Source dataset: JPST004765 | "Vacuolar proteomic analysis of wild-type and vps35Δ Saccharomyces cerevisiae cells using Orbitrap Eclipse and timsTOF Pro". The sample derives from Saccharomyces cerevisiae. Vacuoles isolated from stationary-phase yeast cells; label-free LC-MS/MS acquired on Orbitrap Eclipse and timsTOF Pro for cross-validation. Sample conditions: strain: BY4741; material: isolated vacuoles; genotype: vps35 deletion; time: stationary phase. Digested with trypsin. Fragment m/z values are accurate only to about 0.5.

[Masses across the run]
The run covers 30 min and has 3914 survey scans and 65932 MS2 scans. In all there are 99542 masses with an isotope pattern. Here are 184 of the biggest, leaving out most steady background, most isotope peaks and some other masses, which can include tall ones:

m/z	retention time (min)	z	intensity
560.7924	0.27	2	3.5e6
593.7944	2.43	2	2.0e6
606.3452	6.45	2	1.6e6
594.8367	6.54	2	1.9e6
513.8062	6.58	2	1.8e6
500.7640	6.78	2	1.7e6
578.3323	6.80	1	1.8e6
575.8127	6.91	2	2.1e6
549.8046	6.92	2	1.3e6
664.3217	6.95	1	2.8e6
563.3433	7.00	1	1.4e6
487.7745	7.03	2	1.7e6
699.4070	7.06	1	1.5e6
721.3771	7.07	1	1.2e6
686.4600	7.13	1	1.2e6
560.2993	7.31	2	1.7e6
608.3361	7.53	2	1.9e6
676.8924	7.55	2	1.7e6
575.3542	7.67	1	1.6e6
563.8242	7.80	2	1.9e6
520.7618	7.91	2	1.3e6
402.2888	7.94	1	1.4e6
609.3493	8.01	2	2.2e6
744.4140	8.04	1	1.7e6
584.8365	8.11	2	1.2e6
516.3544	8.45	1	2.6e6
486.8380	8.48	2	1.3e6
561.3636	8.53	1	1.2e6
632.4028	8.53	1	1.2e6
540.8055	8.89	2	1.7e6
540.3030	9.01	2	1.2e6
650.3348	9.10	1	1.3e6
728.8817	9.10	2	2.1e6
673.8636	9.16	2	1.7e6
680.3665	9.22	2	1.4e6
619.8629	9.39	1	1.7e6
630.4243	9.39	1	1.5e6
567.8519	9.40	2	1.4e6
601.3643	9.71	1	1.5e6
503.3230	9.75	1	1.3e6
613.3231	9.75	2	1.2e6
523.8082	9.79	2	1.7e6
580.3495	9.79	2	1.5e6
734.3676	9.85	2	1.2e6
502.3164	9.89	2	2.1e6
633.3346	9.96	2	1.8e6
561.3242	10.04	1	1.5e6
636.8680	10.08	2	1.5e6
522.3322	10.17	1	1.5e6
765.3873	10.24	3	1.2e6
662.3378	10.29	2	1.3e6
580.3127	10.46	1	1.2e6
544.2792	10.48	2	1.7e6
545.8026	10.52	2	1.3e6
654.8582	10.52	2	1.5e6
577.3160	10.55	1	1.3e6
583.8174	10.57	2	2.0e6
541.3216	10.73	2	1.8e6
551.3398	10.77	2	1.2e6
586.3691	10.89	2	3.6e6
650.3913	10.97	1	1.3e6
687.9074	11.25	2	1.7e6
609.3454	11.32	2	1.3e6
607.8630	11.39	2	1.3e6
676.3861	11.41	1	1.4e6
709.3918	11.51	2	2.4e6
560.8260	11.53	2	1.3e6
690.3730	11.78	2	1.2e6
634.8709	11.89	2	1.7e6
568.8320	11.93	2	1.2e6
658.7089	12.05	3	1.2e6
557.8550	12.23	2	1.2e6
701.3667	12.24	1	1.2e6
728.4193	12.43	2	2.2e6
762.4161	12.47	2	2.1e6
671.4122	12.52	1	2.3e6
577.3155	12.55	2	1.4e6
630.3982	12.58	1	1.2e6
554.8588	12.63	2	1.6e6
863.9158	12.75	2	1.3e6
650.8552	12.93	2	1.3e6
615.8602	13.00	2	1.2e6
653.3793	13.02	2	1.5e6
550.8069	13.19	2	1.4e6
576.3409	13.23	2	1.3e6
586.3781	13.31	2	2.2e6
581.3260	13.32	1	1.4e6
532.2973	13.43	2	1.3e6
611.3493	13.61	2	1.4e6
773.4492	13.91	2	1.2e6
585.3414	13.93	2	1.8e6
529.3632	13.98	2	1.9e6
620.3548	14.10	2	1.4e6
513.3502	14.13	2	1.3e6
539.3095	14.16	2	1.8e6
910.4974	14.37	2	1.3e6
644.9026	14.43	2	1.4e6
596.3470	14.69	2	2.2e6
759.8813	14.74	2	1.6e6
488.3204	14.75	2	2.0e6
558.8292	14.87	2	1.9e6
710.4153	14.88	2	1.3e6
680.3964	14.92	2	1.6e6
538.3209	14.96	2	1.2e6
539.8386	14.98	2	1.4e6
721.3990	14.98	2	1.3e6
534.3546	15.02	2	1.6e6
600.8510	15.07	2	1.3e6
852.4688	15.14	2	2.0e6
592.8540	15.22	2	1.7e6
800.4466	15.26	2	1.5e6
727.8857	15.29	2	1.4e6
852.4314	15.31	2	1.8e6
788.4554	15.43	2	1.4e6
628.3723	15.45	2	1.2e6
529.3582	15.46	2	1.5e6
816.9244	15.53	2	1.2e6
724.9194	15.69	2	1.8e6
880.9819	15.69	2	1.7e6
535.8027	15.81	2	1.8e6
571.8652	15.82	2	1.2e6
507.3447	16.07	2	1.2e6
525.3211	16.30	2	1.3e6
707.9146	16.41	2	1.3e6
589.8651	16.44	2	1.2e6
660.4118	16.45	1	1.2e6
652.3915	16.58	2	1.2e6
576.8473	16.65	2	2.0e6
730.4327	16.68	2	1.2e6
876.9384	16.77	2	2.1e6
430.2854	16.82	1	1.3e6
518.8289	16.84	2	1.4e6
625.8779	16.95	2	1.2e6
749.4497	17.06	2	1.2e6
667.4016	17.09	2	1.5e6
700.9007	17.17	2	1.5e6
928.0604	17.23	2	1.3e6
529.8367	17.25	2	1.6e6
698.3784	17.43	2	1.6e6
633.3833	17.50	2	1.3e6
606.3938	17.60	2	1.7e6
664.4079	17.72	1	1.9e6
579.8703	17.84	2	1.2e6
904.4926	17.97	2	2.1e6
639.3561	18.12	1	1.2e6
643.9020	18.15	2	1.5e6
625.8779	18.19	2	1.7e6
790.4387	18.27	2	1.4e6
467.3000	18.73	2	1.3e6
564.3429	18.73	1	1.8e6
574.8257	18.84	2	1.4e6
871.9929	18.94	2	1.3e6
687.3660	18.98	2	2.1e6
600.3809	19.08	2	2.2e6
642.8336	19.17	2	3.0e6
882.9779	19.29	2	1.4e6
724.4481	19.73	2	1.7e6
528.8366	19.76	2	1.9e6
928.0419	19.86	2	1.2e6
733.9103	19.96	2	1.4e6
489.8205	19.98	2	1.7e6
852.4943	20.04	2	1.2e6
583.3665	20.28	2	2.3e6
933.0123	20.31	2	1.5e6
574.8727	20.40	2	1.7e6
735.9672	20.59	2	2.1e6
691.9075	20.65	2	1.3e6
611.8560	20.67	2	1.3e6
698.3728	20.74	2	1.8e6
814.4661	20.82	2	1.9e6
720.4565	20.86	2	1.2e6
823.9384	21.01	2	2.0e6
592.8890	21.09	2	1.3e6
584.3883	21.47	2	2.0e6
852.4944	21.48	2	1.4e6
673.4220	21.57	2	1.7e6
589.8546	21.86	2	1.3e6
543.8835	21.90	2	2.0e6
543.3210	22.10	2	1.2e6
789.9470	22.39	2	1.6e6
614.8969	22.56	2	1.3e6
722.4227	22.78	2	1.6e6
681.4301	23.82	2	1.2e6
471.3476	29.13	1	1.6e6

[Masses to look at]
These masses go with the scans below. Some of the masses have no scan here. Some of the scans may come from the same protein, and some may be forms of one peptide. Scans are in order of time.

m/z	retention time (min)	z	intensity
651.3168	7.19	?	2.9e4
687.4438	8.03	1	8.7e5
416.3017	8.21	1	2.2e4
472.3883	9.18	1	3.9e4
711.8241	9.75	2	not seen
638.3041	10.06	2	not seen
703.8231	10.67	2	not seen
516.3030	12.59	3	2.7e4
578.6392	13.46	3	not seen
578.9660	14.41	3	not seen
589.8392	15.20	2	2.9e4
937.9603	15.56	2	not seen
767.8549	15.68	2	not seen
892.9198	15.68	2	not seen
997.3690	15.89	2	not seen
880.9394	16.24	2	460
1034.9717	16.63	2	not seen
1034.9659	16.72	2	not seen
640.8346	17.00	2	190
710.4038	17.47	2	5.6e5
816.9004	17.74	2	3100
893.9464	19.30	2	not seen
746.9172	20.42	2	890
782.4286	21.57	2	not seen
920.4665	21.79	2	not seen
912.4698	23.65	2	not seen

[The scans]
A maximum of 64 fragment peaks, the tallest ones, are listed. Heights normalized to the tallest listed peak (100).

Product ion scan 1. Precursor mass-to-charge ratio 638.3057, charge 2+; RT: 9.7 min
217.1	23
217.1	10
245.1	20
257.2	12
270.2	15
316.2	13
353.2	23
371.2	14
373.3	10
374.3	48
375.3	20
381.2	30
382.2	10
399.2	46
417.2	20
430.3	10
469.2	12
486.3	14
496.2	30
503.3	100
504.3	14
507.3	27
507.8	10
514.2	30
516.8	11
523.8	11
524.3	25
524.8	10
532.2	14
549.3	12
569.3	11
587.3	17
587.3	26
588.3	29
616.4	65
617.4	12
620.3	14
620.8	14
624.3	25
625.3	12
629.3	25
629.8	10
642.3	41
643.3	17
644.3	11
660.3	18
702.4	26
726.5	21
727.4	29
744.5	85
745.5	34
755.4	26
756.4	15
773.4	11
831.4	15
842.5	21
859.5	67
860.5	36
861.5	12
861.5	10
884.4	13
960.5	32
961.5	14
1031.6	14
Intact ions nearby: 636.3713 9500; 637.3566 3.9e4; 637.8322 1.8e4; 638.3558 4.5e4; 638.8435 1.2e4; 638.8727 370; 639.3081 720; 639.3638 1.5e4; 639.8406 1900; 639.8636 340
Potential peptides:
1. EDATDQIEVQK (confidence 99%)
Peak annotations: {"a2": 217.1, "b2": 245.1, "y2-H2O": 257.2, "b3": 316.2, "y3": 374.3, "b4-H2O": 399.2, "b4": 417.2, "y7^2": 430.3, "y4-NH3": 486.3, "y4": 503.3, "y4 iso1": 504.3, "b5-H2O": 514.2, "b5": 532.2, "y5": 616.4, "y5 iso1": 617.4, "prec-H2O^2": 629.3, "b6-H2O": 642.3, "b6": 660.3, "y6-H2O": 726.5, "y6-NH3": 727.4, "y6": 744.5, "y6 iso1": 745.5, "b7-H2O": 755.4, "b7": 773.4, "y7-NH3": 842.5, "y7": 859.5, "y7 iso1": 860.5, "b8-H2O": 884.4, "y8": 960.5, "y8 iso1": 961.5, "y9": 1031.6}

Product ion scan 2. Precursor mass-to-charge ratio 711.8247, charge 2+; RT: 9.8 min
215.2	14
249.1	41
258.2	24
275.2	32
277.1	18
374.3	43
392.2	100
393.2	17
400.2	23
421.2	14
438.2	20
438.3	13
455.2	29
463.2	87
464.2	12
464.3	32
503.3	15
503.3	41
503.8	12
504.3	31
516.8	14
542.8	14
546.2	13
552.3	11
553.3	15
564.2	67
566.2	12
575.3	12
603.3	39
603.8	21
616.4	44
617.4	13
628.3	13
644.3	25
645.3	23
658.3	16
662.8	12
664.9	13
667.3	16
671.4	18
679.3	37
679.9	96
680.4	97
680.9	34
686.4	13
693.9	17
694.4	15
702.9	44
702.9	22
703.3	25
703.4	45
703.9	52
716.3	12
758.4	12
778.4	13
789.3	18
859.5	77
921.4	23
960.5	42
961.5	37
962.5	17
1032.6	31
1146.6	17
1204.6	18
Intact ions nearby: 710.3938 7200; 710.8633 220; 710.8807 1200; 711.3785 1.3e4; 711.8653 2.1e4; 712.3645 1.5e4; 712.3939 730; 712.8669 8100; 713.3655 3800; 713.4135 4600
Compared with scan 1, this peptide measures about 147.04 Da heavier. Shared peaks include scan 1's y3, y4, y5, y7 and y8. Shifted by that mass: that scan's b2 to 392.2 (b3 here), b3 to 463.2 (b4 here), b4 to 564.2 (b5 here), b5 to 679.3 (b6 here).
Potential peptides:
1. M[+15.9949]EDATDQIEVQK (confidence 99%)
Peak annotations: {"a2": 249.1, "y2-NH3": 258.2, "y2": 275.2, "b2": 277.1, "y3": 374.3, "b3": 392.2, "b3 iso1": 393.2, "b4": 463.2, "b4 iso1": 464.2, "y4": 503.3, "b5-H2O": 546.2, "b5": 564.2, "y5": 616.4, "y5 iso1": 617.4, "b6": 679.3, "prec-H2O^2": 702.9, "b7-H2O": 789.3, "y7": 859.5, "y8": 960.5, "y10": 1146.6}

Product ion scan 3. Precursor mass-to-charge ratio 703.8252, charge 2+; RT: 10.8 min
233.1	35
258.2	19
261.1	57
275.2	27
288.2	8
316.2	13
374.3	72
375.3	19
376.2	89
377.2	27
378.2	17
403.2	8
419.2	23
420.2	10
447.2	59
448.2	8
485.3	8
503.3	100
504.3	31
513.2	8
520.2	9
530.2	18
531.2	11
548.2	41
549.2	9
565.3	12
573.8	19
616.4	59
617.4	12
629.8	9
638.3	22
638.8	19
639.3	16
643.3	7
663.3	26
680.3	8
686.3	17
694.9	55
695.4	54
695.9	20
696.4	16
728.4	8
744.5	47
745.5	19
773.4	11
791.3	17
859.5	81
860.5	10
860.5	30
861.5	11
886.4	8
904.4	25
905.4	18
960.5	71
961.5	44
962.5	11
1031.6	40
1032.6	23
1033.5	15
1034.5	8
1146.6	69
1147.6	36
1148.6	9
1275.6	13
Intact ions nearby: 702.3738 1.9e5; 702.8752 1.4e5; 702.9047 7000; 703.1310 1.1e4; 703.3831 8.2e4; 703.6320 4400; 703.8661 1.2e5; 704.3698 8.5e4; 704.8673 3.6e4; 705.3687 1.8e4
Against scan 2, the neutral mass is about 16.00 Da lighter. The peaks in common include scan 2's y2, y3, y4, y5, y7, y8 and y10. Shifted by that mass: scan 2's b2 to 261.1, b3 to 376.2, b4 to 447.2, b5 to 548.2, b6 to 663.3.
Potential peptides:
1. MEDATDQIEVQK (confidence 99%)
Peak annotations: {"a2": 233.1, "y2-NH3": 258.2, "b2": 261.1, "y2": 275.2, "y3": 374.3, "y3 iso1": 375.3, "b3": 376.2, "b3 iso1": 377.2, "a4": 419.2, "b4": 447.2, "b4 iso1": 448.2, "y4-H2O": 485.3, "y4": 503.3, "y4 iso1": 504.3, "a5": 520.2, "b5-H2O": 530.2, "b5": 548.2, "b5 iso1": 549.2, "y10^2": 573.8, "y5": 616.4, "y5 iso1": 617.4, "y11^2": 638.3, "b6": 663.3, "prec-H2O^2": 694.9, "y6": 744.5, "y6 iso1": 745.5, "b7-H2O": 773.4, "b7": 791.3, "y7": 859.5, "y7 iso1": 860.5, "b8-H2O": 886.4, "b8": 904.4, "b8 iso1": 905.4, "y8": 960.5, "y8 iso1": 961.5, "y9": 1031.6, "y9 iso1": 1032.6, "b9": 1033.5, "b9 iso1": 1034.5, "y10": 1146.6, "y10 iso1": 1147.6, "y11": 1275.6}

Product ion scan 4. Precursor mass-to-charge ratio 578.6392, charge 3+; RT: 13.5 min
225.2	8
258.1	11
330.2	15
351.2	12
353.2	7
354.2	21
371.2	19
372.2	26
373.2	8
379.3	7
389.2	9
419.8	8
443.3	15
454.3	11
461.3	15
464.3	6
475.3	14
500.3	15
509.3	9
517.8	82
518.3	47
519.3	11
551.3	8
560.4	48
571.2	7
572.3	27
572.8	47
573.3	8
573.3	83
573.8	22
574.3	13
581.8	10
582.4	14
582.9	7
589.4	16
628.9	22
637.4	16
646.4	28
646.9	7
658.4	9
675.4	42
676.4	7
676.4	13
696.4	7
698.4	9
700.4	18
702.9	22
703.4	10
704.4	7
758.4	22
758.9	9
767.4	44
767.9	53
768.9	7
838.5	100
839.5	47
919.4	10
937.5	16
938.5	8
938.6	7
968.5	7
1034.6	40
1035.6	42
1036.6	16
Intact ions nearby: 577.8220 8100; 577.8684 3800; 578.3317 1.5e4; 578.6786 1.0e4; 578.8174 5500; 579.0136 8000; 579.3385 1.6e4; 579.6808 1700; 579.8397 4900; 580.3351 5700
Potential peptides:
1. TVEIEQPVYDVK[+57.0215]TR (confidence 75%)
2. something else (confidence 25%)
Peak annotations: {"y2-H2O": 258.1, "b3": 330.2, "y6^2": 419.8, "b4": 443.3, "y3": 461.3, "y8^2": 517.8, "y4": 560.4, "b5": 572.3, "prec-H2O^3": 572.8, "y9^2": 581.8, "b11^2 or y10-H2O^2": 637.4, "y10^2": 646.4, "y5-NH3": 658.4, "y5": 675.4, "y5 iso1": 676.4, "b6": 700.4, "y11^2": 702.9, "y12-H2O^2": 758.4, "y12^2": 767.4, "y6": 838.5, "y6 iso1": 839.5, "y7": 937.5, "y7 iso1": 938.5, "y8": 1034.6}

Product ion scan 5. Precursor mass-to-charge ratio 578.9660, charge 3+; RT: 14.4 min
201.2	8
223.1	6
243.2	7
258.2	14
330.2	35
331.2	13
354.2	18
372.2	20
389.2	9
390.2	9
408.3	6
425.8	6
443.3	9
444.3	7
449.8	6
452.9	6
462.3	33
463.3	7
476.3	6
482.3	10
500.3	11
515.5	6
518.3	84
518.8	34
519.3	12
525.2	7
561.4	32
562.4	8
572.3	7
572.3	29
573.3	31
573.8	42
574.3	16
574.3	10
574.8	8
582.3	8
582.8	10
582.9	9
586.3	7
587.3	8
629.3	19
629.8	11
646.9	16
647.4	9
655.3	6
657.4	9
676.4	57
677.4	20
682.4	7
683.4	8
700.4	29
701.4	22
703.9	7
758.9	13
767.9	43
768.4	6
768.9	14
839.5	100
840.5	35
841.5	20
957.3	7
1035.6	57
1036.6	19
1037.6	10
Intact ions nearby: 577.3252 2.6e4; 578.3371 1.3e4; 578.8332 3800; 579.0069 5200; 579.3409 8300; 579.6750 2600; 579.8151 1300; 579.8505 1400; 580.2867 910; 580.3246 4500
Potential peptides:
1. TVEIEQPVYDVK[+58.0055]TR (confidence 70%)
2. something else (confidence 30%)
Peak annotations: {"b2": 201.2, "y2-H2O": 258.2, "b3": 330.2, "b7-H2O^2": 390.2, "b4": 443.3, "y3": 462.3, "y3 iso1": 463.3, "y8^2": 518.3, "y4": 561.4, "y4 iso1": 562.4, "b5": 572.3, "prec-H2O^3": 573.3, "y9^2": 582.3, "y10^2": 646.9, "y5": 676.4, "y5 iso1": 677.4, "b6-H2O": 682.4, "b6-NH3": 683.4, "b6": 700.4, "y12-H2O^2": 758.9, "y12^2": 767.9, "y6": 839.5, "y6 iso1": 840.5, "y8": 1035.6, "y8 iso1": 1036.6}

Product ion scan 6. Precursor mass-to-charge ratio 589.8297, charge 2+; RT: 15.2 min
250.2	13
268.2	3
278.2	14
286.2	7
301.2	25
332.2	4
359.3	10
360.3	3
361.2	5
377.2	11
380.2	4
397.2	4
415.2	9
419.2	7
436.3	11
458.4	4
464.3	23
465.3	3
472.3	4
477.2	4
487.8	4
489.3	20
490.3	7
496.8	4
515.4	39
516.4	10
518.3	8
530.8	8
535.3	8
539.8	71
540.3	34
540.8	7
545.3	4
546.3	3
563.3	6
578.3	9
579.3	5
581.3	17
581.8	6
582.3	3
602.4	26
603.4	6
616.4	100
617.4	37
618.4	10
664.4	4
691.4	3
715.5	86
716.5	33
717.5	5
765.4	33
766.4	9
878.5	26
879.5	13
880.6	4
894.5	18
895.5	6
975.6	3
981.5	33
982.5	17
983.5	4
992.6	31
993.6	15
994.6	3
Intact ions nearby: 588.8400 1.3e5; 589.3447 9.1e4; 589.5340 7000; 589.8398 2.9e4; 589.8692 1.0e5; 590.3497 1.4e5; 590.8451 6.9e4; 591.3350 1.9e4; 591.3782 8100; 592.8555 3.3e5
Potential peptides:
1. SVNYVTGVIAR (confidence 99%)
Peak annotations: {"b3": 301.2, "y3": 359.3, "y3 iso1": 360.3, "a4": 436.3, "y4": 458.4, "b4": 464.3, "b4 iso1": 465.3, "y9^2": 496.8, "y5": 515.4, "y5 iso1": 516.4, "a5": 535.3, "b5-H2O": 545.3, "b5": 563.3, "y6": 616.4, "y6 iso1": 617.4, "b6": 664.4, "y7": 715.5, "y7 iso1": 716.5, "y8": 878.5, "y8 iso1": 879.5, "y9-NH3": 975.6, "y9": 992.6, "y9 iso1": 993.6}

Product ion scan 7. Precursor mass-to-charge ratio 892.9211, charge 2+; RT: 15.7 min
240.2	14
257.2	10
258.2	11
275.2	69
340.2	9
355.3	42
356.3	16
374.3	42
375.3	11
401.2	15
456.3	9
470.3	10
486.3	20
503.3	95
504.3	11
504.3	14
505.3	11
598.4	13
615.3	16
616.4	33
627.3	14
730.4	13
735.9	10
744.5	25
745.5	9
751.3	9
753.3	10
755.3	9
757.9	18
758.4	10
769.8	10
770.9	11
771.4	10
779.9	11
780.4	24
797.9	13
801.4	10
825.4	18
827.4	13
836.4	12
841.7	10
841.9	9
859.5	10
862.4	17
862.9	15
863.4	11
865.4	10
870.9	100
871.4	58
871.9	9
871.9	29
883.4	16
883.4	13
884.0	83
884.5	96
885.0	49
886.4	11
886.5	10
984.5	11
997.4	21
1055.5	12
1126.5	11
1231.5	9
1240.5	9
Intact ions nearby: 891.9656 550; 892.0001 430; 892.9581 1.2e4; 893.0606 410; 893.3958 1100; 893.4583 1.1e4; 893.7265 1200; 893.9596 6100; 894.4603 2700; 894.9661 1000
Against scan 3, this peptide measures about 378.19 Da heavier. Shared peaks include scan 3's y2, y3, y4, y5 and y6.
Potential peptides:
1. LIQMEDATDQIEVQK and an aluminium ion in place of three protons (+23.958 Da), position not fixed by the fragments (confidence 90%)
Peak annotations: {"y2-H2O": 257.2, "y2-NH3": 258.2, "y2": 275.2, "b3": 355.3, "y3": 374.3, "y3 iso1": 375.3, "b4": 486.3, "y4": 503.3, "y4 iso1": 504.3, "b5-NH3 or y5-H2O": 598.4, "b5": 615.3, "y5": 616.4, "b6": 730.4, "y6": 744.5, "y6 iso1": 745.5, "y13^2": 779.9, "b7": 801.4, "y14^2": 836.4, "y7": 883.4, "prec-H2O^2": 884.0, "y8": 984.5, "y9": 1055.5}

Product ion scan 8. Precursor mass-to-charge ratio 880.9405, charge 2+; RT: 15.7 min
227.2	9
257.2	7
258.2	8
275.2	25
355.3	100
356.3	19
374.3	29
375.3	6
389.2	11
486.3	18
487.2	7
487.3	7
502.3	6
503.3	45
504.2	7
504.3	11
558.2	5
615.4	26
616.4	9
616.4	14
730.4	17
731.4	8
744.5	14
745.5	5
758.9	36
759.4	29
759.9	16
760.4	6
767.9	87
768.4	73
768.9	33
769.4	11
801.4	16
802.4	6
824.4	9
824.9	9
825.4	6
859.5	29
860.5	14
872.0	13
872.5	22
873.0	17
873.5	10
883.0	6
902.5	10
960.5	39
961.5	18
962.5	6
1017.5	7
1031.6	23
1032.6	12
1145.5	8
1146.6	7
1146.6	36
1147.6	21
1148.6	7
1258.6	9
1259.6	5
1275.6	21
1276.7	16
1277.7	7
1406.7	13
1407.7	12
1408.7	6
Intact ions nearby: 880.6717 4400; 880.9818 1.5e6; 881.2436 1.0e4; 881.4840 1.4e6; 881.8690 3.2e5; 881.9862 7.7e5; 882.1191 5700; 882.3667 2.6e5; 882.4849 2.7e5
Relative to scan 7, this peptide measures about 23.96 Da lighter. Recurring here: that scan's b5, b6, b7, y2, y3, y4, y5 and y6. Shifted by that mass, divided by the ion's charge: scan 7's y7 to 859.5, y8 to 960.5, y9 to 1031.6, y13^2 to 767.9, y14^2 to 824.4.
Potential peptides:
1. LIQMEDATDQIEVQK (confidence 99%)
Peak annotations: {"b2": 227.2, "y2-H2O": 257.2, "y2-NH3": 258.2, "y2": 275.2, "b3": 355.3, "y3": 374.3, "y3 iso1": 375.3, "b4": 486.3, "b4 iso1": 487.2, "y4": 503.3, "y4 iso1": 504.2, "b5": 615.4, "y5": 616.4, "b6": 730.4, "b6 iso1": 731.4, "y6": 744.5, "y6 iso1": 745.5, "y13-H2O^2": 758.9, "y13^2": 767.9, "b7": 801.4, "b7 iso1": 802.4, "y14^2": 824.4, "y7": 859.5, "y7 iso1": 860.5, "prec-H2O^2": 872.0, "b8": 902.5, "y8": 960.5, "y8 iso1": 961.5, "b9": 1017.5, "y9": 1031.6, "y9 iso1": 1032.6, "b10": 1145.5, "y10": 1146.6, "y10 iso1": 1147.6, "b11": 1258.6, "b11 iso1": 1259.6, "y11": 1275.6, "y11 iso1": 1276.7, "y12": 1406.7, "y12 iso1": 1407.7}

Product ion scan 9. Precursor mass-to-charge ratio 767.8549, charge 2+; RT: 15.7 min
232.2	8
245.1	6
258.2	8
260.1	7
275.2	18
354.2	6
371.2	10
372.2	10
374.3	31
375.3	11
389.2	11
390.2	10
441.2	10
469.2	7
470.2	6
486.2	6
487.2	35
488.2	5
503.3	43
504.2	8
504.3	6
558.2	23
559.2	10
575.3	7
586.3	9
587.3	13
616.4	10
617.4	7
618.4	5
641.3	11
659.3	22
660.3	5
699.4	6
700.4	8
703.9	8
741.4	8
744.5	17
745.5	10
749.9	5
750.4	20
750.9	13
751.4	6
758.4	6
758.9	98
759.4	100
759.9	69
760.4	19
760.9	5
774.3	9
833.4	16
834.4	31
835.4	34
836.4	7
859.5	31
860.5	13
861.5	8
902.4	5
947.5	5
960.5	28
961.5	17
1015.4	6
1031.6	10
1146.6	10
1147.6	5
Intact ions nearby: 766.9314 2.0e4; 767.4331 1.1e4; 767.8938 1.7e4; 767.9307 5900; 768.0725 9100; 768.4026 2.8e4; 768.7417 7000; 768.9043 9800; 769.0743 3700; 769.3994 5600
Against scan 3, this peptide measures about 128.06 Da heavier. Shared peaks include scan 3's y3, y4, y5, y6, y7, y8, y9 and y10. Shifted by that mass: scan 3's b2 to 389.2 (b3 here), b3 to 504.2 (b4 here), b4 to 575.3 (b5 here).
Potential peptides:
1. QMEDATDQIEVQK (confidence 99%)
Peak annotations: {"a2": 232.2, "y2-NH3": 258.2, "b2": 260.1, "y2": 275.2, "b3-H2O": 371.2, "y3": 374.3, "y3 iso1": 375.3, "b3": 389.2, "b4-H2O": 486.2, "b4-NH3": 487.2, "b4-NH3 iso1": 488.2, "y4": 503.3, "b4": 504.2, "b5-NH3": 558.2, "b5-NH3 iso1": 559.2, "b5": 575.3, "y5": 616.4, "b6-NH3": 659.3, "b6-NH3 iso1": 660.3, "y12^2": 703.9, "y6": 744.5, "y6 iso1": 745.5, "prec-H2O^2": 758.9, "b7-NH3": 774.3, "y7": 859.5, "y7 iso1": 860.5, "b8-NH3": 902.4, "y8": 960.5, "y8 iso1": 961.5, "b9-NH3": 1015.4, "y9": 1031.6, "y10": 1146.6, "y10 iso1": 1147.6}

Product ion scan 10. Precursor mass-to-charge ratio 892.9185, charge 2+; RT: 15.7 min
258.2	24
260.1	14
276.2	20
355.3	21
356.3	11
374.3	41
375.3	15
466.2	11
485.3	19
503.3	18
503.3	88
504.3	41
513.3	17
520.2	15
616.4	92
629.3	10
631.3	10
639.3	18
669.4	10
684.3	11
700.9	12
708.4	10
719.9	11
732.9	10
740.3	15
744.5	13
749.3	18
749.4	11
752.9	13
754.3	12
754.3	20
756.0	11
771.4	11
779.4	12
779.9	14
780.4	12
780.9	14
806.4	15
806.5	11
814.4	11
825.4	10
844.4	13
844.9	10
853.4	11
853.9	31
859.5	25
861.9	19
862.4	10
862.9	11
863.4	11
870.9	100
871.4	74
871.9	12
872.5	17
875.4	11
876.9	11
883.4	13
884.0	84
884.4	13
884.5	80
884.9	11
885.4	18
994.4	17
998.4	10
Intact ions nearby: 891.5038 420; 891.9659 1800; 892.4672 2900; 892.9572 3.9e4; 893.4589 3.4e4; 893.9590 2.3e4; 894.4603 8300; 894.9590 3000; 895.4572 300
Same precursor as scan 7 and at about the same time. A modification may sit on another residue here, which would move the fragments between the two sites. Shared peaks include that scan's b3, y3, y4, y5, y6 and y13^2.
Potential peptides:
1. LIQMEDATDQIEVQK, carrying an aluminium ion in place of three protons (+23.958 Da) at an undetermined site (confidence 90%)
Peak annotations: {"y2-NH3": 258.2, "b3": 355.3, "y3": 374.3, "y3 iso1": 375.3, "y4-H2O": 485.3, "y4": 503.3, "y5": 616.4, "y6": 744.5, "b6": 754.3, "y13^2": 779.9, "b7": 825.4, "y7": 859.5, "prec-H2O^2": 884.0}

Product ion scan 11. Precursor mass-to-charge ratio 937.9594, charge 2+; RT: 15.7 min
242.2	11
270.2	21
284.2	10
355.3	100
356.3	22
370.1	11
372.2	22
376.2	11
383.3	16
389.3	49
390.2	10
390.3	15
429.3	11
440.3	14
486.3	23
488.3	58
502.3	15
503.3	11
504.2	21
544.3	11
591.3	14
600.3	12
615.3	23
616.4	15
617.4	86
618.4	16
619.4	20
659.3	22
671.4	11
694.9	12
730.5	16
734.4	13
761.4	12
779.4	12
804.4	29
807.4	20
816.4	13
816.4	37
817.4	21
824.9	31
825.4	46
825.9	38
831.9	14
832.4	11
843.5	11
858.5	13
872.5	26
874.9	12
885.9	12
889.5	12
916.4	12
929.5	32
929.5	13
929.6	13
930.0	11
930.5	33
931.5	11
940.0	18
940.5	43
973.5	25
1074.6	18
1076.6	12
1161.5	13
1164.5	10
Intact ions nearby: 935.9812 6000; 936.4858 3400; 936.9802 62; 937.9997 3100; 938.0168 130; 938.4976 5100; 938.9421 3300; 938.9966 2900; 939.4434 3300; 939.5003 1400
Relative to scan 8, this peptide measures about 114.04 Da heavier. The peaks in common include that scan's b3, b4 and b5. Moved by the same mass: scan 8's y2 to 389.3 (y3 here), y3 to 488.3 (y4 here), y4 to 617.4 (y5 here), y6 to 858.5 (y7 here), y7 to 973.5 (y8 here).
Potential peptides:
1. LIQMEDATDQIEVQKN (confidence 99%)
Peak annotations: {"b3": 355.3, "b3 iso1": 356.3, "y3-NH3": 372.2, "y3": 389.3, "y3 iso1": 390.2, "b4": 486.3, "y4": 488.3, "y5-NH3": 600.3, "b5": 615.3, "y5": 617.4, "y5 iso1": 618.4, "y6 or b6": 730.5, "y14^2": 824.9, "y7": 858.5, "y8": 973.5, "y9": 1074.6}

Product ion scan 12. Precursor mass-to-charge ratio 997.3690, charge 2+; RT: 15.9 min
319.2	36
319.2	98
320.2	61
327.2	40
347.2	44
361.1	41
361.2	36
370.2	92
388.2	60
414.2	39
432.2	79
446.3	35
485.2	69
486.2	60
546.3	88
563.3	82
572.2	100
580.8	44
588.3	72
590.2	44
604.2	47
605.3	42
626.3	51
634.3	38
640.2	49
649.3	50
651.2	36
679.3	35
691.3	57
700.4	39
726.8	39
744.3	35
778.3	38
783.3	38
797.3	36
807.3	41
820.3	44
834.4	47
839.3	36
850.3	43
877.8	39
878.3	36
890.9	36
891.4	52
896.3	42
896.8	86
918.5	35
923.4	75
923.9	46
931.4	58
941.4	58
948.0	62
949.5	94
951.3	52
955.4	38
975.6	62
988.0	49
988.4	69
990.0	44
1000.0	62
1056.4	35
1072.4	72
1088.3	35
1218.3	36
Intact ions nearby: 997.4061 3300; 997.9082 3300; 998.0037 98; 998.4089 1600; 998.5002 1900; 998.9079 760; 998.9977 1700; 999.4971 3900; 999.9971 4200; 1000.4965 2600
Potential peptides:
1. GDNTDSTSYMDEDMIDAN (confidence 99%)
Peak annotations: {"y3": 319.2, "b4-H2O": 370.2, "b4": 388.2, "y4": 432.2, "b5-H2O": 485.2, "y5": 563.3, "b6-H2O": 572.2, "b6": 590.2, "b7": 691.3, "b8": 778.3, "y7": 807.3, "b9": 941.4, "prec-H2O^2": 988.4, "b10": 1072.4}

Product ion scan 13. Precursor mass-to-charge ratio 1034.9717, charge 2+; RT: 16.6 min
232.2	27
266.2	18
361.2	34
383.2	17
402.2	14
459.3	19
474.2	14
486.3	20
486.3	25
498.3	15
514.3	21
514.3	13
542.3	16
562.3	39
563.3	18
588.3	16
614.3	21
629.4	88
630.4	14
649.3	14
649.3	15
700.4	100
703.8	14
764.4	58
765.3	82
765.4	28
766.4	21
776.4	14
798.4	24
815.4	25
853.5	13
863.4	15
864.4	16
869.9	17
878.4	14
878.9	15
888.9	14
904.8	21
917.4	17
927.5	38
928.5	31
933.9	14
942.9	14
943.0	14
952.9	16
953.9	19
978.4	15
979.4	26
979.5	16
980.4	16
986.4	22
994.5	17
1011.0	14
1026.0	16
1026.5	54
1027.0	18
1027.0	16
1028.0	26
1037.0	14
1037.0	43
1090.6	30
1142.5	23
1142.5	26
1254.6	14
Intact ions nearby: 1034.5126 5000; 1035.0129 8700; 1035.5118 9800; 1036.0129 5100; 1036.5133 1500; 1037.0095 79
Potential peptides:
1. IAESLDAN[+0.9840]LYDVDSSNEGR (confidence 95%)
Peak annotations: {"y2": 232.2, "y3": 361.2, "b4-H2O": 383.2, "a5": 486.3, "b5": 514.3, "y5": 562.3, "y5 iso1": 563.3, "b6": 629.4, "b6 iso1": 630.4, "y6": 649.3, "b7": 700.4, "y7": 764.4, "b8-NH3": 798.4, "b8": 815.4, "y8": 863.4, "y16^2": 878.4, "y17^2": 942.9, "y9": 978.4, "prec-H2O^2": 1026.0, "y11": 1254.6}

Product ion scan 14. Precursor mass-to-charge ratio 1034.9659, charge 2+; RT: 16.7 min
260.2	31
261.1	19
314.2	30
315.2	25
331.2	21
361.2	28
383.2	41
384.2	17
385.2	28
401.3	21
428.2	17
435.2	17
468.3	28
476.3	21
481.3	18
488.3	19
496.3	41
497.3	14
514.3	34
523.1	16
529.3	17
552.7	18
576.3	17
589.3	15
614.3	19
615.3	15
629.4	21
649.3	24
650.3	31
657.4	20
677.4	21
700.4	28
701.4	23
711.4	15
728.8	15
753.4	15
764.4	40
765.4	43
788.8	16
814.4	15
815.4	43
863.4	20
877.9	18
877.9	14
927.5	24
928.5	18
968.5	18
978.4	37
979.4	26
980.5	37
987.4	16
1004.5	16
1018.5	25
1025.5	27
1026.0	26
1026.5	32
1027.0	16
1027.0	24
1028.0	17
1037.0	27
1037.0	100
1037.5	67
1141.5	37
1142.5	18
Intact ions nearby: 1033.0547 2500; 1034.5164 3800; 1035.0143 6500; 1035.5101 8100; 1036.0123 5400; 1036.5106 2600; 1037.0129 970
The same precursor as scan 13 and at about the same time. The peaks in common include that scan's b6, b7, b8, y3, y6, y7, y8 and y9.
Potential peptides:
1. IAESLDAN[+0.9840]LYDVDSSNEGR (confidence 90%)
Peak annotations: {"b3": 314.2, "y3": 361.2, "b4-H2O": 383.2, "b4": 401.3, "b5-H2O": 496.3, "b5-H2O iso1": 497.3, "b5": 514.3, "b6": 629.4, "y6": 649.3, "b7": 700.4, "y7": 764.4, "b8": 815.4, "y8": 863.4, "y9": 978.4, "y9 iso1": 979.4, "prec-H2O^2": 1026.0, "y10": 1141.5, "y10 iso1": 1142.5}

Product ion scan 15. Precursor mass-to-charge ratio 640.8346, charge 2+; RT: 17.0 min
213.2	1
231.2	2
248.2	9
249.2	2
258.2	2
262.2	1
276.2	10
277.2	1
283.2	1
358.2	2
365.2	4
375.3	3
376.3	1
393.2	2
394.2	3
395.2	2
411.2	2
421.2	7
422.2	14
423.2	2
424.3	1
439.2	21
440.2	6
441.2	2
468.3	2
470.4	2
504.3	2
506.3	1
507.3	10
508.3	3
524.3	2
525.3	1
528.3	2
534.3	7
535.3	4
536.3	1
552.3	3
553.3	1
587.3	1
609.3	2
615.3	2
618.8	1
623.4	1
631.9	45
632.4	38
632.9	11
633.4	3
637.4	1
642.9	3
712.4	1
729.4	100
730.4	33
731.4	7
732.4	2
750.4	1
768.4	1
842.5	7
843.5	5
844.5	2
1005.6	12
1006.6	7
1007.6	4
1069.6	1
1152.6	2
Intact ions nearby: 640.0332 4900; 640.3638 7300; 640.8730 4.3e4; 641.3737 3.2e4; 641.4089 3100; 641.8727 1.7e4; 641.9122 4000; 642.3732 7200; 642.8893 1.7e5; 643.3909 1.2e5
Potential peptides:
1. QFYIPQEISR (confidence 99%)
Peak annotations: {"a2": 248.2, "b2": 276.2, "y3-NH3": 358.2, "y6^2": 365.2, "y3": 375.3, "b3-H2O": 421.2, "b3-NH3": 422.2, "b3-NH3 iso1": 423.2, "b3": 439.2, "b3 iso1": 440.2, "b4-H2O": 534.3, "b4": 552.3, "b4 iso1": 553.3, "prec-H2O^2": 631.9, "y5": 632.4, "y6": 729.4, "y6 iso1": 730.4, "y7": 842.5, "y8": 1005.6, "y8 iso1": 1006.6}

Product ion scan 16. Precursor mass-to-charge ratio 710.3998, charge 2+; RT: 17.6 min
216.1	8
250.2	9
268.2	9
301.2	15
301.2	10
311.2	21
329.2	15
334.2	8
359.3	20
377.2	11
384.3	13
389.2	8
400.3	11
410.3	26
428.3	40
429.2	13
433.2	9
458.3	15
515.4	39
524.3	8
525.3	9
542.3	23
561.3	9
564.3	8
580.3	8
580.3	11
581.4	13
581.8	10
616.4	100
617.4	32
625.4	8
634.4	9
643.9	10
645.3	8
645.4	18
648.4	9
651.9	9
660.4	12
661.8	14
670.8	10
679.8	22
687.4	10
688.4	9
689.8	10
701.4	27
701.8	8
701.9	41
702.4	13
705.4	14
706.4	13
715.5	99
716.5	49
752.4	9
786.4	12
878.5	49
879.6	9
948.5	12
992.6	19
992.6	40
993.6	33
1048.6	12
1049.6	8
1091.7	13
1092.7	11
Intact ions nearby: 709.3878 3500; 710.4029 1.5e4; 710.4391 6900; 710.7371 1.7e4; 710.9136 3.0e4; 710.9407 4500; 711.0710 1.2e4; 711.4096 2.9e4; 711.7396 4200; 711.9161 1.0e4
Against scan 6, this peptide measures about 241.14 Da heavier. Shared peaks include scan 6's y3, y4, y5, y6, y7, y8 and y9. Shifted by that mass: scan 6's b3 to 542.3 (b6 here), b4 to 705.4 (b7 here).
Potential peptides:
1. IGASVNYVTGVIAR (confidence 99%)
Peak annotations: {"a4": 301.2, "b4-H2O": 311.2, "b4": 329.2, "y3": 359.3, "a5": 400.3, "b5-H2O": 410.3, "b5": 428.3, "b5 iso1": 429.2, "y4": 458.3, "y5": 515.4, "b6-H2O": 524.3, "b6-NH3": 525.3, "b6": 542.3, "y6": 616.4, "y6 iso1": 617.4, "y12^2": 625.4, "b7-H2O": 687.4, "prec-H2O^2": 701.4, "b7": 705.4, "y7": 715.5, "y7 iso1": 716.5, "b8-H2O": 786.4, "y8": 878.5, "y8 iso1": 879.6, "y9": 992.6, "y10": 1091.7, "y10 iso1": 1092.7}

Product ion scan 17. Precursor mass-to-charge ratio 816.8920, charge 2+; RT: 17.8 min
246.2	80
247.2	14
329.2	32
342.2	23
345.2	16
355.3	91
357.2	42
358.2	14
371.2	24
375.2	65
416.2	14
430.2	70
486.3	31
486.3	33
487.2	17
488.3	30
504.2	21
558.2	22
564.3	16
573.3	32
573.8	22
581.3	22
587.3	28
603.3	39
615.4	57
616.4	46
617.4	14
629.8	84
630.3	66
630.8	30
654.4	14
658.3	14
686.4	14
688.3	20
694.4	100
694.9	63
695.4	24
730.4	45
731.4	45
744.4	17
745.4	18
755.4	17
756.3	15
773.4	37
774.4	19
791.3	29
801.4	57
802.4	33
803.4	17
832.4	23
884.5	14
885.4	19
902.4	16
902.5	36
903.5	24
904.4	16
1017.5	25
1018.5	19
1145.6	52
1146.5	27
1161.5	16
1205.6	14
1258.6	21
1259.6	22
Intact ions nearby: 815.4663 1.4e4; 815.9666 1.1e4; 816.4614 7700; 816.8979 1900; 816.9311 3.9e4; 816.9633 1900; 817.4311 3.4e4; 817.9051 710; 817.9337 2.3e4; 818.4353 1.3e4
Against scan 8, the neutral mass is about 128.10 Da lighter. The peaks in common include that scan's b4, b5, b6, b7, b8, b9, b10 and b11. Shifted by that mass: that scan's y3 to 246.2 (y2 here), y4 to 375.2 (y3 here), y5 to 488.3 (y4 here), y7 to 731.4 (y6 here), y8 to 832.4 (y7 here).
Potential peptides:
1. LIQMEDATDQIEVQ (confidence 99%)
Peak annotations: {"y2": 246.2, "b3": 355.3, "y3": 375.2, "b4": 486.3, "y4": 488.3, "a5": 587.3, "b5": 615.4, "b6": 730.4, "y6": 731.4, "b7": 801.4, "b7 iso1": 802.4, "y7": 832.4, "b8-H2O": 884.5, "b8-NH3 or y8-H2O": 885.4, "b8": 902.5, "y8": 903.5, "y8 iso1": 904.4, "b9": 1017.5, "y9": 1018.5, "b10": 1145.6, "b10 iso1": 1146.5, "b11": 1258.6}

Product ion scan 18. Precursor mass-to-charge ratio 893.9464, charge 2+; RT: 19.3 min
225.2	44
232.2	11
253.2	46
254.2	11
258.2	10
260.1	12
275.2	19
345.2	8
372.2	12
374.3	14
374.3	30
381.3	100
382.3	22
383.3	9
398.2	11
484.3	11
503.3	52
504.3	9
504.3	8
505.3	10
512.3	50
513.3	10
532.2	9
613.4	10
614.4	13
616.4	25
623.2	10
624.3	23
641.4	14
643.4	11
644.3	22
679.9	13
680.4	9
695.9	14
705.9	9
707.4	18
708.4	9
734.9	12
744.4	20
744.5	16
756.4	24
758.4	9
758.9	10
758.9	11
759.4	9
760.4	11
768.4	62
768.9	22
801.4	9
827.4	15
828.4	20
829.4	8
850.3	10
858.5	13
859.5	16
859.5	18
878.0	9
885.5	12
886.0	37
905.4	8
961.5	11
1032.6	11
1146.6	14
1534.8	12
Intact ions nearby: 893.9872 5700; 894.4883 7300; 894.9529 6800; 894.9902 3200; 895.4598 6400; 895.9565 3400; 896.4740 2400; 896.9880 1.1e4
Against scan 8, this peptide measures about 26.01 Da heavier. The peaks in common include scan 8's y2, y3, y4, y5, y6, y7 and y10. Shifted by that mass: that scan's b2 to 253.2, b3 to 381.3, b4 to 512.3, b5 to 641.4, b6 to 756.4.
Potential peptides:
1. [+26.0157]-LIQMEDATDQIEVQK (confidence 90%)
Peak annotations: {"a2": 225.2, "b2": 253.2, "y2-NH3": 258.2, "y2": 275.2, "y3": 374.3, "b3": 381.3, "b3 iso1": 382.3, "a4": 484.3, "y4": 503.3, "y4 iso1": 504.3, "b4": 512.3, "b4 iso1": 513.3, "a5": 613.4, "y5": 616.4, "b5-NH3": 624.3, "b5": 641.4, "y6": 744.4, "b6": 756.4, "b7": 827.4, "y7": 859.5, "y10": 1146.6, "y13": 1534.8}

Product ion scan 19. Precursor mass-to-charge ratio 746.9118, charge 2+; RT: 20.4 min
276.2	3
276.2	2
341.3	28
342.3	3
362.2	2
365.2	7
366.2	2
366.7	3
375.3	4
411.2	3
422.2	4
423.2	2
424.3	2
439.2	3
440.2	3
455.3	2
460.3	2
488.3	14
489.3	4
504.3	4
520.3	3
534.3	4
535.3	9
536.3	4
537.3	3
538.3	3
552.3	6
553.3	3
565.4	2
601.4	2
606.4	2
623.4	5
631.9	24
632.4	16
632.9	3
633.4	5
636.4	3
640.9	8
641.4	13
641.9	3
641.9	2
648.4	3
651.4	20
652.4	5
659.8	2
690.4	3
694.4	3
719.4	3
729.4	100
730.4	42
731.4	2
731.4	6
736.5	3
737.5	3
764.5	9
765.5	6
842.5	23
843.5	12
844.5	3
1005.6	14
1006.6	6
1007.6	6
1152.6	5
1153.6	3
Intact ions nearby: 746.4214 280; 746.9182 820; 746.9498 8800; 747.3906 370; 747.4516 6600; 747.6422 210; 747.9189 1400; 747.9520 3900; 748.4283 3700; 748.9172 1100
Compared with scan 15, this peptide measures about 212.15 Da heavier. Recurring here: that scan's y3, y5, y6, y6^2, y7 and y8. Moved by the same mass: scan 15's b2 to 488.3 (b4 here), b3 to 651.4 (b5 here), b4 to 764.5 (b6 here).
Potential peptides:
1. LVQFYIPQEISR (confidence 99%)
Peak annotations: {"b3": 341.3, "y6^2": 365.2, "y3": 375.3, "a4": 460.3, "b4": 488.3, "b4 iso1": 489.3, "y4": 504.3, "a5": 623.4, "y10-H2O^2": 631.9, "y5": 632.4, "y10^2": 640.9, "b5": 651.4, "b5 iso1": 652.4, "y11^2": 690.4, "y6": 729.4, "y6 iso1": 730.4, "a6": 736.5, "b6": 764.5, "y7": 842.5, "y8": 1005.6, "y8 iso1": 1006.6, "y9": 1152.6, "y9 iso1": 1153.6}

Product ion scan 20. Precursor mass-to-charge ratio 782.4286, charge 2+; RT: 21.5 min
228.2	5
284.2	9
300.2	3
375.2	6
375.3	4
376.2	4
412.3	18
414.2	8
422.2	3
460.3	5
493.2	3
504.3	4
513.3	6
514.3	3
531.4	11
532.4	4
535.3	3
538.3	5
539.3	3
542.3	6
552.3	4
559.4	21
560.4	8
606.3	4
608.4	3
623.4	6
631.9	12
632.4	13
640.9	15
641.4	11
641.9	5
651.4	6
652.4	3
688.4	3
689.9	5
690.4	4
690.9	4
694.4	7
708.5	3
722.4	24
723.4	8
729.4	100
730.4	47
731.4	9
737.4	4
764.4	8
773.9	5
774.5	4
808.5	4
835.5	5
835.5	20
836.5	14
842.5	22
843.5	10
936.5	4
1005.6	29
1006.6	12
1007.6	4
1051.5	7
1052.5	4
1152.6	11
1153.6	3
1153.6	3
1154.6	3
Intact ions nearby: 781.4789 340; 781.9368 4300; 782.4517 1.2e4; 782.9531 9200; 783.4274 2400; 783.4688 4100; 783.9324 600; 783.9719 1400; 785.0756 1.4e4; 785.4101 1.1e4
Compared with scan 19, this peptide measures about 71.03 Da heavier. The peaks in common include scan 19's y4, y5, y6, y7, y8, y9, y10^2 and y11^2. Shifted by that mass: that scan's b3 to 412.3 (b4 here), b4 to 559.4 (b5 here), b5 to 722.4 (b6 here), b6 to 835.5 (b7 here).
Potential peptides:
1. ALVQFYIPQEISR (confidence 99%)
Peak annotations: {"b3": 284.2, "y3": 375.2, "b4": 412.3, "y4": 504.3, "a5": 531.4, "b5-NH3": 542.3, "b5": 559.4, "b5 iso1": 560.4, "y10-H2O^2": 631.9, "y5": 632.4, "y10^2": 640.9, "y11^2": 690.4, "a6": 694.4, "b6": 722.4, "b6 iso1": 723.4, "y6": 729.4, "y6 iso1": 730.4, "b7": 835.5, "y7": 842.5, "y7 iso1": 843.5, "y8": 1005.6, "y8 iso1": 1006.6, "y9": 1152.6, "y9 iso1": 1153.6}

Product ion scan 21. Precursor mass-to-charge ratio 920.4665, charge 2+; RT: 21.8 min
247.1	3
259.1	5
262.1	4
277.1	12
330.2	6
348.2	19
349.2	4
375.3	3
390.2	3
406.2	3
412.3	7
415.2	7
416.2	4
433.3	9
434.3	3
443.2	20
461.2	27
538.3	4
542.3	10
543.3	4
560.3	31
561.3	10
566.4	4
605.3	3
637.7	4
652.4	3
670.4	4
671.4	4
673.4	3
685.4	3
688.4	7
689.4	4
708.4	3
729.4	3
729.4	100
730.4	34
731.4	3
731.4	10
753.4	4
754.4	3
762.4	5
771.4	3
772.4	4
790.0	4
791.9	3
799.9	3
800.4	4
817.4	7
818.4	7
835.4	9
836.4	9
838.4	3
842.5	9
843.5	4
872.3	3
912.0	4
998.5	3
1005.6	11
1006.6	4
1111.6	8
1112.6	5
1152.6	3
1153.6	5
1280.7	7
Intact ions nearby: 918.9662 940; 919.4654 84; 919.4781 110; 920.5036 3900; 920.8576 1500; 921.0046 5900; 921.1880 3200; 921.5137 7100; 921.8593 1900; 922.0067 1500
Compared with scan 20, the neutral mass is about 276.08 Da heavier. Recurring here: scan 20's y3, y6, y7, y8 and y9. Moved by the same mass: that scan's b3 to 560.3 (b5 here), b4 to 688.4 (b6 here), b5 to 835.4 (b7 here), b6 to 998.5 (b8 here), b7 to 1111.6 (b9 here).
Potential peptides:
1. EM[+15.9949]ALVQFYIPQEISR (confidence 99%)
Peak annotations: {"b2-H2O": 259.1, "y2": 262.1, "b2": 277.1, "b3-H2O": 330.2, "b3": 348.2, "y3": 375.3, "a4": 433.3, "b4-H2O": 443.2, "b4": 461.2, "b5-H2O": 542.3, "b5": 560.3, "b5 iso1": 561.3, "b6-H2O": 670.4, "b6-NH3": 671.4, "b6": 688.4, "y6": 729.4, "y6 iso1": 730.4, "b7-H2O": 817.4, "b7": 835.4, "y7": 842.5, "y7 iso1": 843.5, "b8": 998.5, "y8": 1005.6, "y8 iso1": 1006.6, "b9": 1111.6, "b9 iso1": 1112.6, "y9": 1152.6, "y10": 1280.7}

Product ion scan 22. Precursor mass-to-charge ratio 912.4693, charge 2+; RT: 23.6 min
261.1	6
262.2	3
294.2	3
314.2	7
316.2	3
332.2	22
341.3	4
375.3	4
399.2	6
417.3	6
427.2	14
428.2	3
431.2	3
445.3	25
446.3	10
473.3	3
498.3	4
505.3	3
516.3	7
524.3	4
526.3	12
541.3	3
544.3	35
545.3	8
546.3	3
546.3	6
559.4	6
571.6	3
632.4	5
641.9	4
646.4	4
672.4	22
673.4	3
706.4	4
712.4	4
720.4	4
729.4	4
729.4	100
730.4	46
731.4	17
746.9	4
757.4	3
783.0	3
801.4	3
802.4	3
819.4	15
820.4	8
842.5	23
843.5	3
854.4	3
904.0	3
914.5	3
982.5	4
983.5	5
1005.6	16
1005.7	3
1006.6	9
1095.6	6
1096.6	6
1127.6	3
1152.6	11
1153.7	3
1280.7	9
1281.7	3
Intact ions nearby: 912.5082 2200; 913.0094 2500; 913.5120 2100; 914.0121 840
Relative to scan 21, the neutral mass is about 15.99 Da lighter. The peaks in common include scan 21's y2, y3, y6, y7, y8, y9 and y10. Shifted by that mass: that scan's b2 to 261.1, b3 to 332.2, b4 to 445.3, b5 to 544.3, b6 to 672.4.
Potential peptides:
1. EMALVQFYIPQEISR (confidence 99%)
Peak annotations: {"b2": 261.1, "y2": 262.2, "b3-H2O": 314.2, "b3": 332.2, "y3": 375.3, "a4": 417.3, "b4-H2O": 427.2, "b4": 445.3, "b4 iso1": 446.3, "a5": 516.3, "b5-H2O": 526.3, "b5": 544.3, "b5 iso1": 545.3, "y5": 632.4, "b6": 672.4, "b6 iso1": 673.4, "y6-NH3": 712.4, "y6": 729.4, "y6 iso1": 730.4, "y12^2": 746.9, "b7-H2O": 801.4, "b7": 819.4, "b7 iso1": 820.4, "y7": 842.5, "y7 iso1": 843.5, "b8": 982.5, "y8": 1005.6, "b9": 1095.6, "y9": 1152.6, "y9 iso1": 1153.7, "y10": 1280.7, "y10 iso1": 1281.7}

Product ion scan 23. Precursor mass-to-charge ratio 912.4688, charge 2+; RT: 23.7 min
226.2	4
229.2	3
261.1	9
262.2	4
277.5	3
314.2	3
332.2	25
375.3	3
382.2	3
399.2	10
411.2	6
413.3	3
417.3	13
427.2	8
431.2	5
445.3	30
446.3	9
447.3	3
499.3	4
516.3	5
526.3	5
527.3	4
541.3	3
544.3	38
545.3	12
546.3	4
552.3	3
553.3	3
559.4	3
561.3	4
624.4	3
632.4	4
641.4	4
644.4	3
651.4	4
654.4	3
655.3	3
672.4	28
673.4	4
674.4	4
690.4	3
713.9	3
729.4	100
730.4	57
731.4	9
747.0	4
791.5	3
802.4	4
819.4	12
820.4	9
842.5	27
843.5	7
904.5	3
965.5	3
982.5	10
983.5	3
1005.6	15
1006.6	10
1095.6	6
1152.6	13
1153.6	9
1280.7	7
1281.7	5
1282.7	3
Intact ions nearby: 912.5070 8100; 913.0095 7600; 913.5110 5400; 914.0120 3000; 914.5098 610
The same precursor as scan 22 and at about the same time. Shared peaks include scan 22's y3, y5, y6, y7, y8, y9, y10 and y12^2.
Potential peptides:
1. EMALVQFYIPQEISR (confidence 99%)
Peak annotations: {"b2": 261.1, "y2": 262.2, "b3-H2O": 314.2, "b3": 332.2, "y3": 375.3, "a4": 417.3, "b4-H2O": 427.2, "b4": 445.3, "b4 iso1": 446.3, "a5": 516.3, "b5-H2O": 526.3, "b5": 544.3, "b5 iso1": 545.3, "y5": 632.4, "a6": 644.4, "b6-H2O": 654.4, "b6-NH3": 655.3, "b6": 672.4, "b6 iso1": 673.4, "y11^2": 690.4, "y6": 729.4, "y6 iso1": 730.4, "y12^2": 747.0, "a7": 791.5, "b7-NH3": 802.4, "b7": 819.4, "y7": 842.5, "y7 iso1": 843.5, "b8-NH3": 965.5, "b8": 982.5, "b8 iso1": 983.5, "y8": 1005.6, "y8 iso1": 1006.6, "b9": 1095.6, "y9": 1152.6, "y9 iso1": 1153.6, "y10": 1280.7, "y10 iso1": 1281.7}

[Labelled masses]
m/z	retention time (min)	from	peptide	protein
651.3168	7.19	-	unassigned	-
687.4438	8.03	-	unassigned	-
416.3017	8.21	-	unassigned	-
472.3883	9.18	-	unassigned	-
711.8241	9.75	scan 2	M[+15.9949]EDATDQIEVQK	VPH1
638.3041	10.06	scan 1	EDATDQIEVQK	VPH1
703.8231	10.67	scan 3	MEDATDQIEVQK	VPH1
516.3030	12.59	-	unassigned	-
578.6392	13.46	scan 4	TVEIEQPVYDVK[+57.0215]TR (uncertain)	VPH1, if the peptide is right
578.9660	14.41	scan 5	TVEIEQPVYDVK[+58.0055]TR (uncertain)	VPH1, if the peptide is right
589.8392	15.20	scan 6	SVNYVTGVIAR	VPH1
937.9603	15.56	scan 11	LIQMEDATDQIEVQKN	VPH1
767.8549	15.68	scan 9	QMEDATDQIEVQK	VPH1
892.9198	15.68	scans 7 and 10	LIQMEDATDQIEVQK plus an aluminium ion in place of three protons (+23.958 Da), site not determined	VPH1
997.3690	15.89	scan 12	GDNTDSTSYMDEDMIDAN	VPH1
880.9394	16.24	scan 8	LIQMEDATDQIEVQK	VPH1
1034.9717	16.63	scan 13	IAESLDAN[+0.9840]LYDVDSSNEGR	VPH1
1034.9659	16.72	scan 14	IAESLDAN[+0.9840]LYDVDSSNEGR	VPH1
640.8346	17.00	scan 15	QFYIPQEISR	VPH1
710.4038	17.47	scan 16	IGASVNYVTGVIAR	VPH1
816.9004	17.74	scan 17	LIQMEDATDQIEVQ	VPH1
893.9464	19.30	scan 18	[+26.0157]-LIQMEDATDQIEVQK	VPH1
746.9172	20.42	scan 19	LVQFYIPQEISR	VPH1
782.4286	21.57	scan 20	ALVQFYIPQEISR	VPH1
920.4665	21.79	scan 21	EM[+15.9949]ALVQFYIPQEISR	VPH1
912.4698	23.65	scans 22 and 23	EMALVQFYIPQEISR	VPH1

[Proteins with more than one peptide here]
- Scans 1, 2, 3, 6, 7, 8, 9, 10, 11, 12, 13, 14, 15, 16, 17, 18, 19, 20, 21, 22 and 23: 14 peptides of V-type proton ATPase subunit a, vacuolar isoform (VPH1, P32563). These scans cover residues 13-27, 121-136, 155-172, 180-193 and 252-270 of its 840 residues. Scans 4 and 5 may belong here too.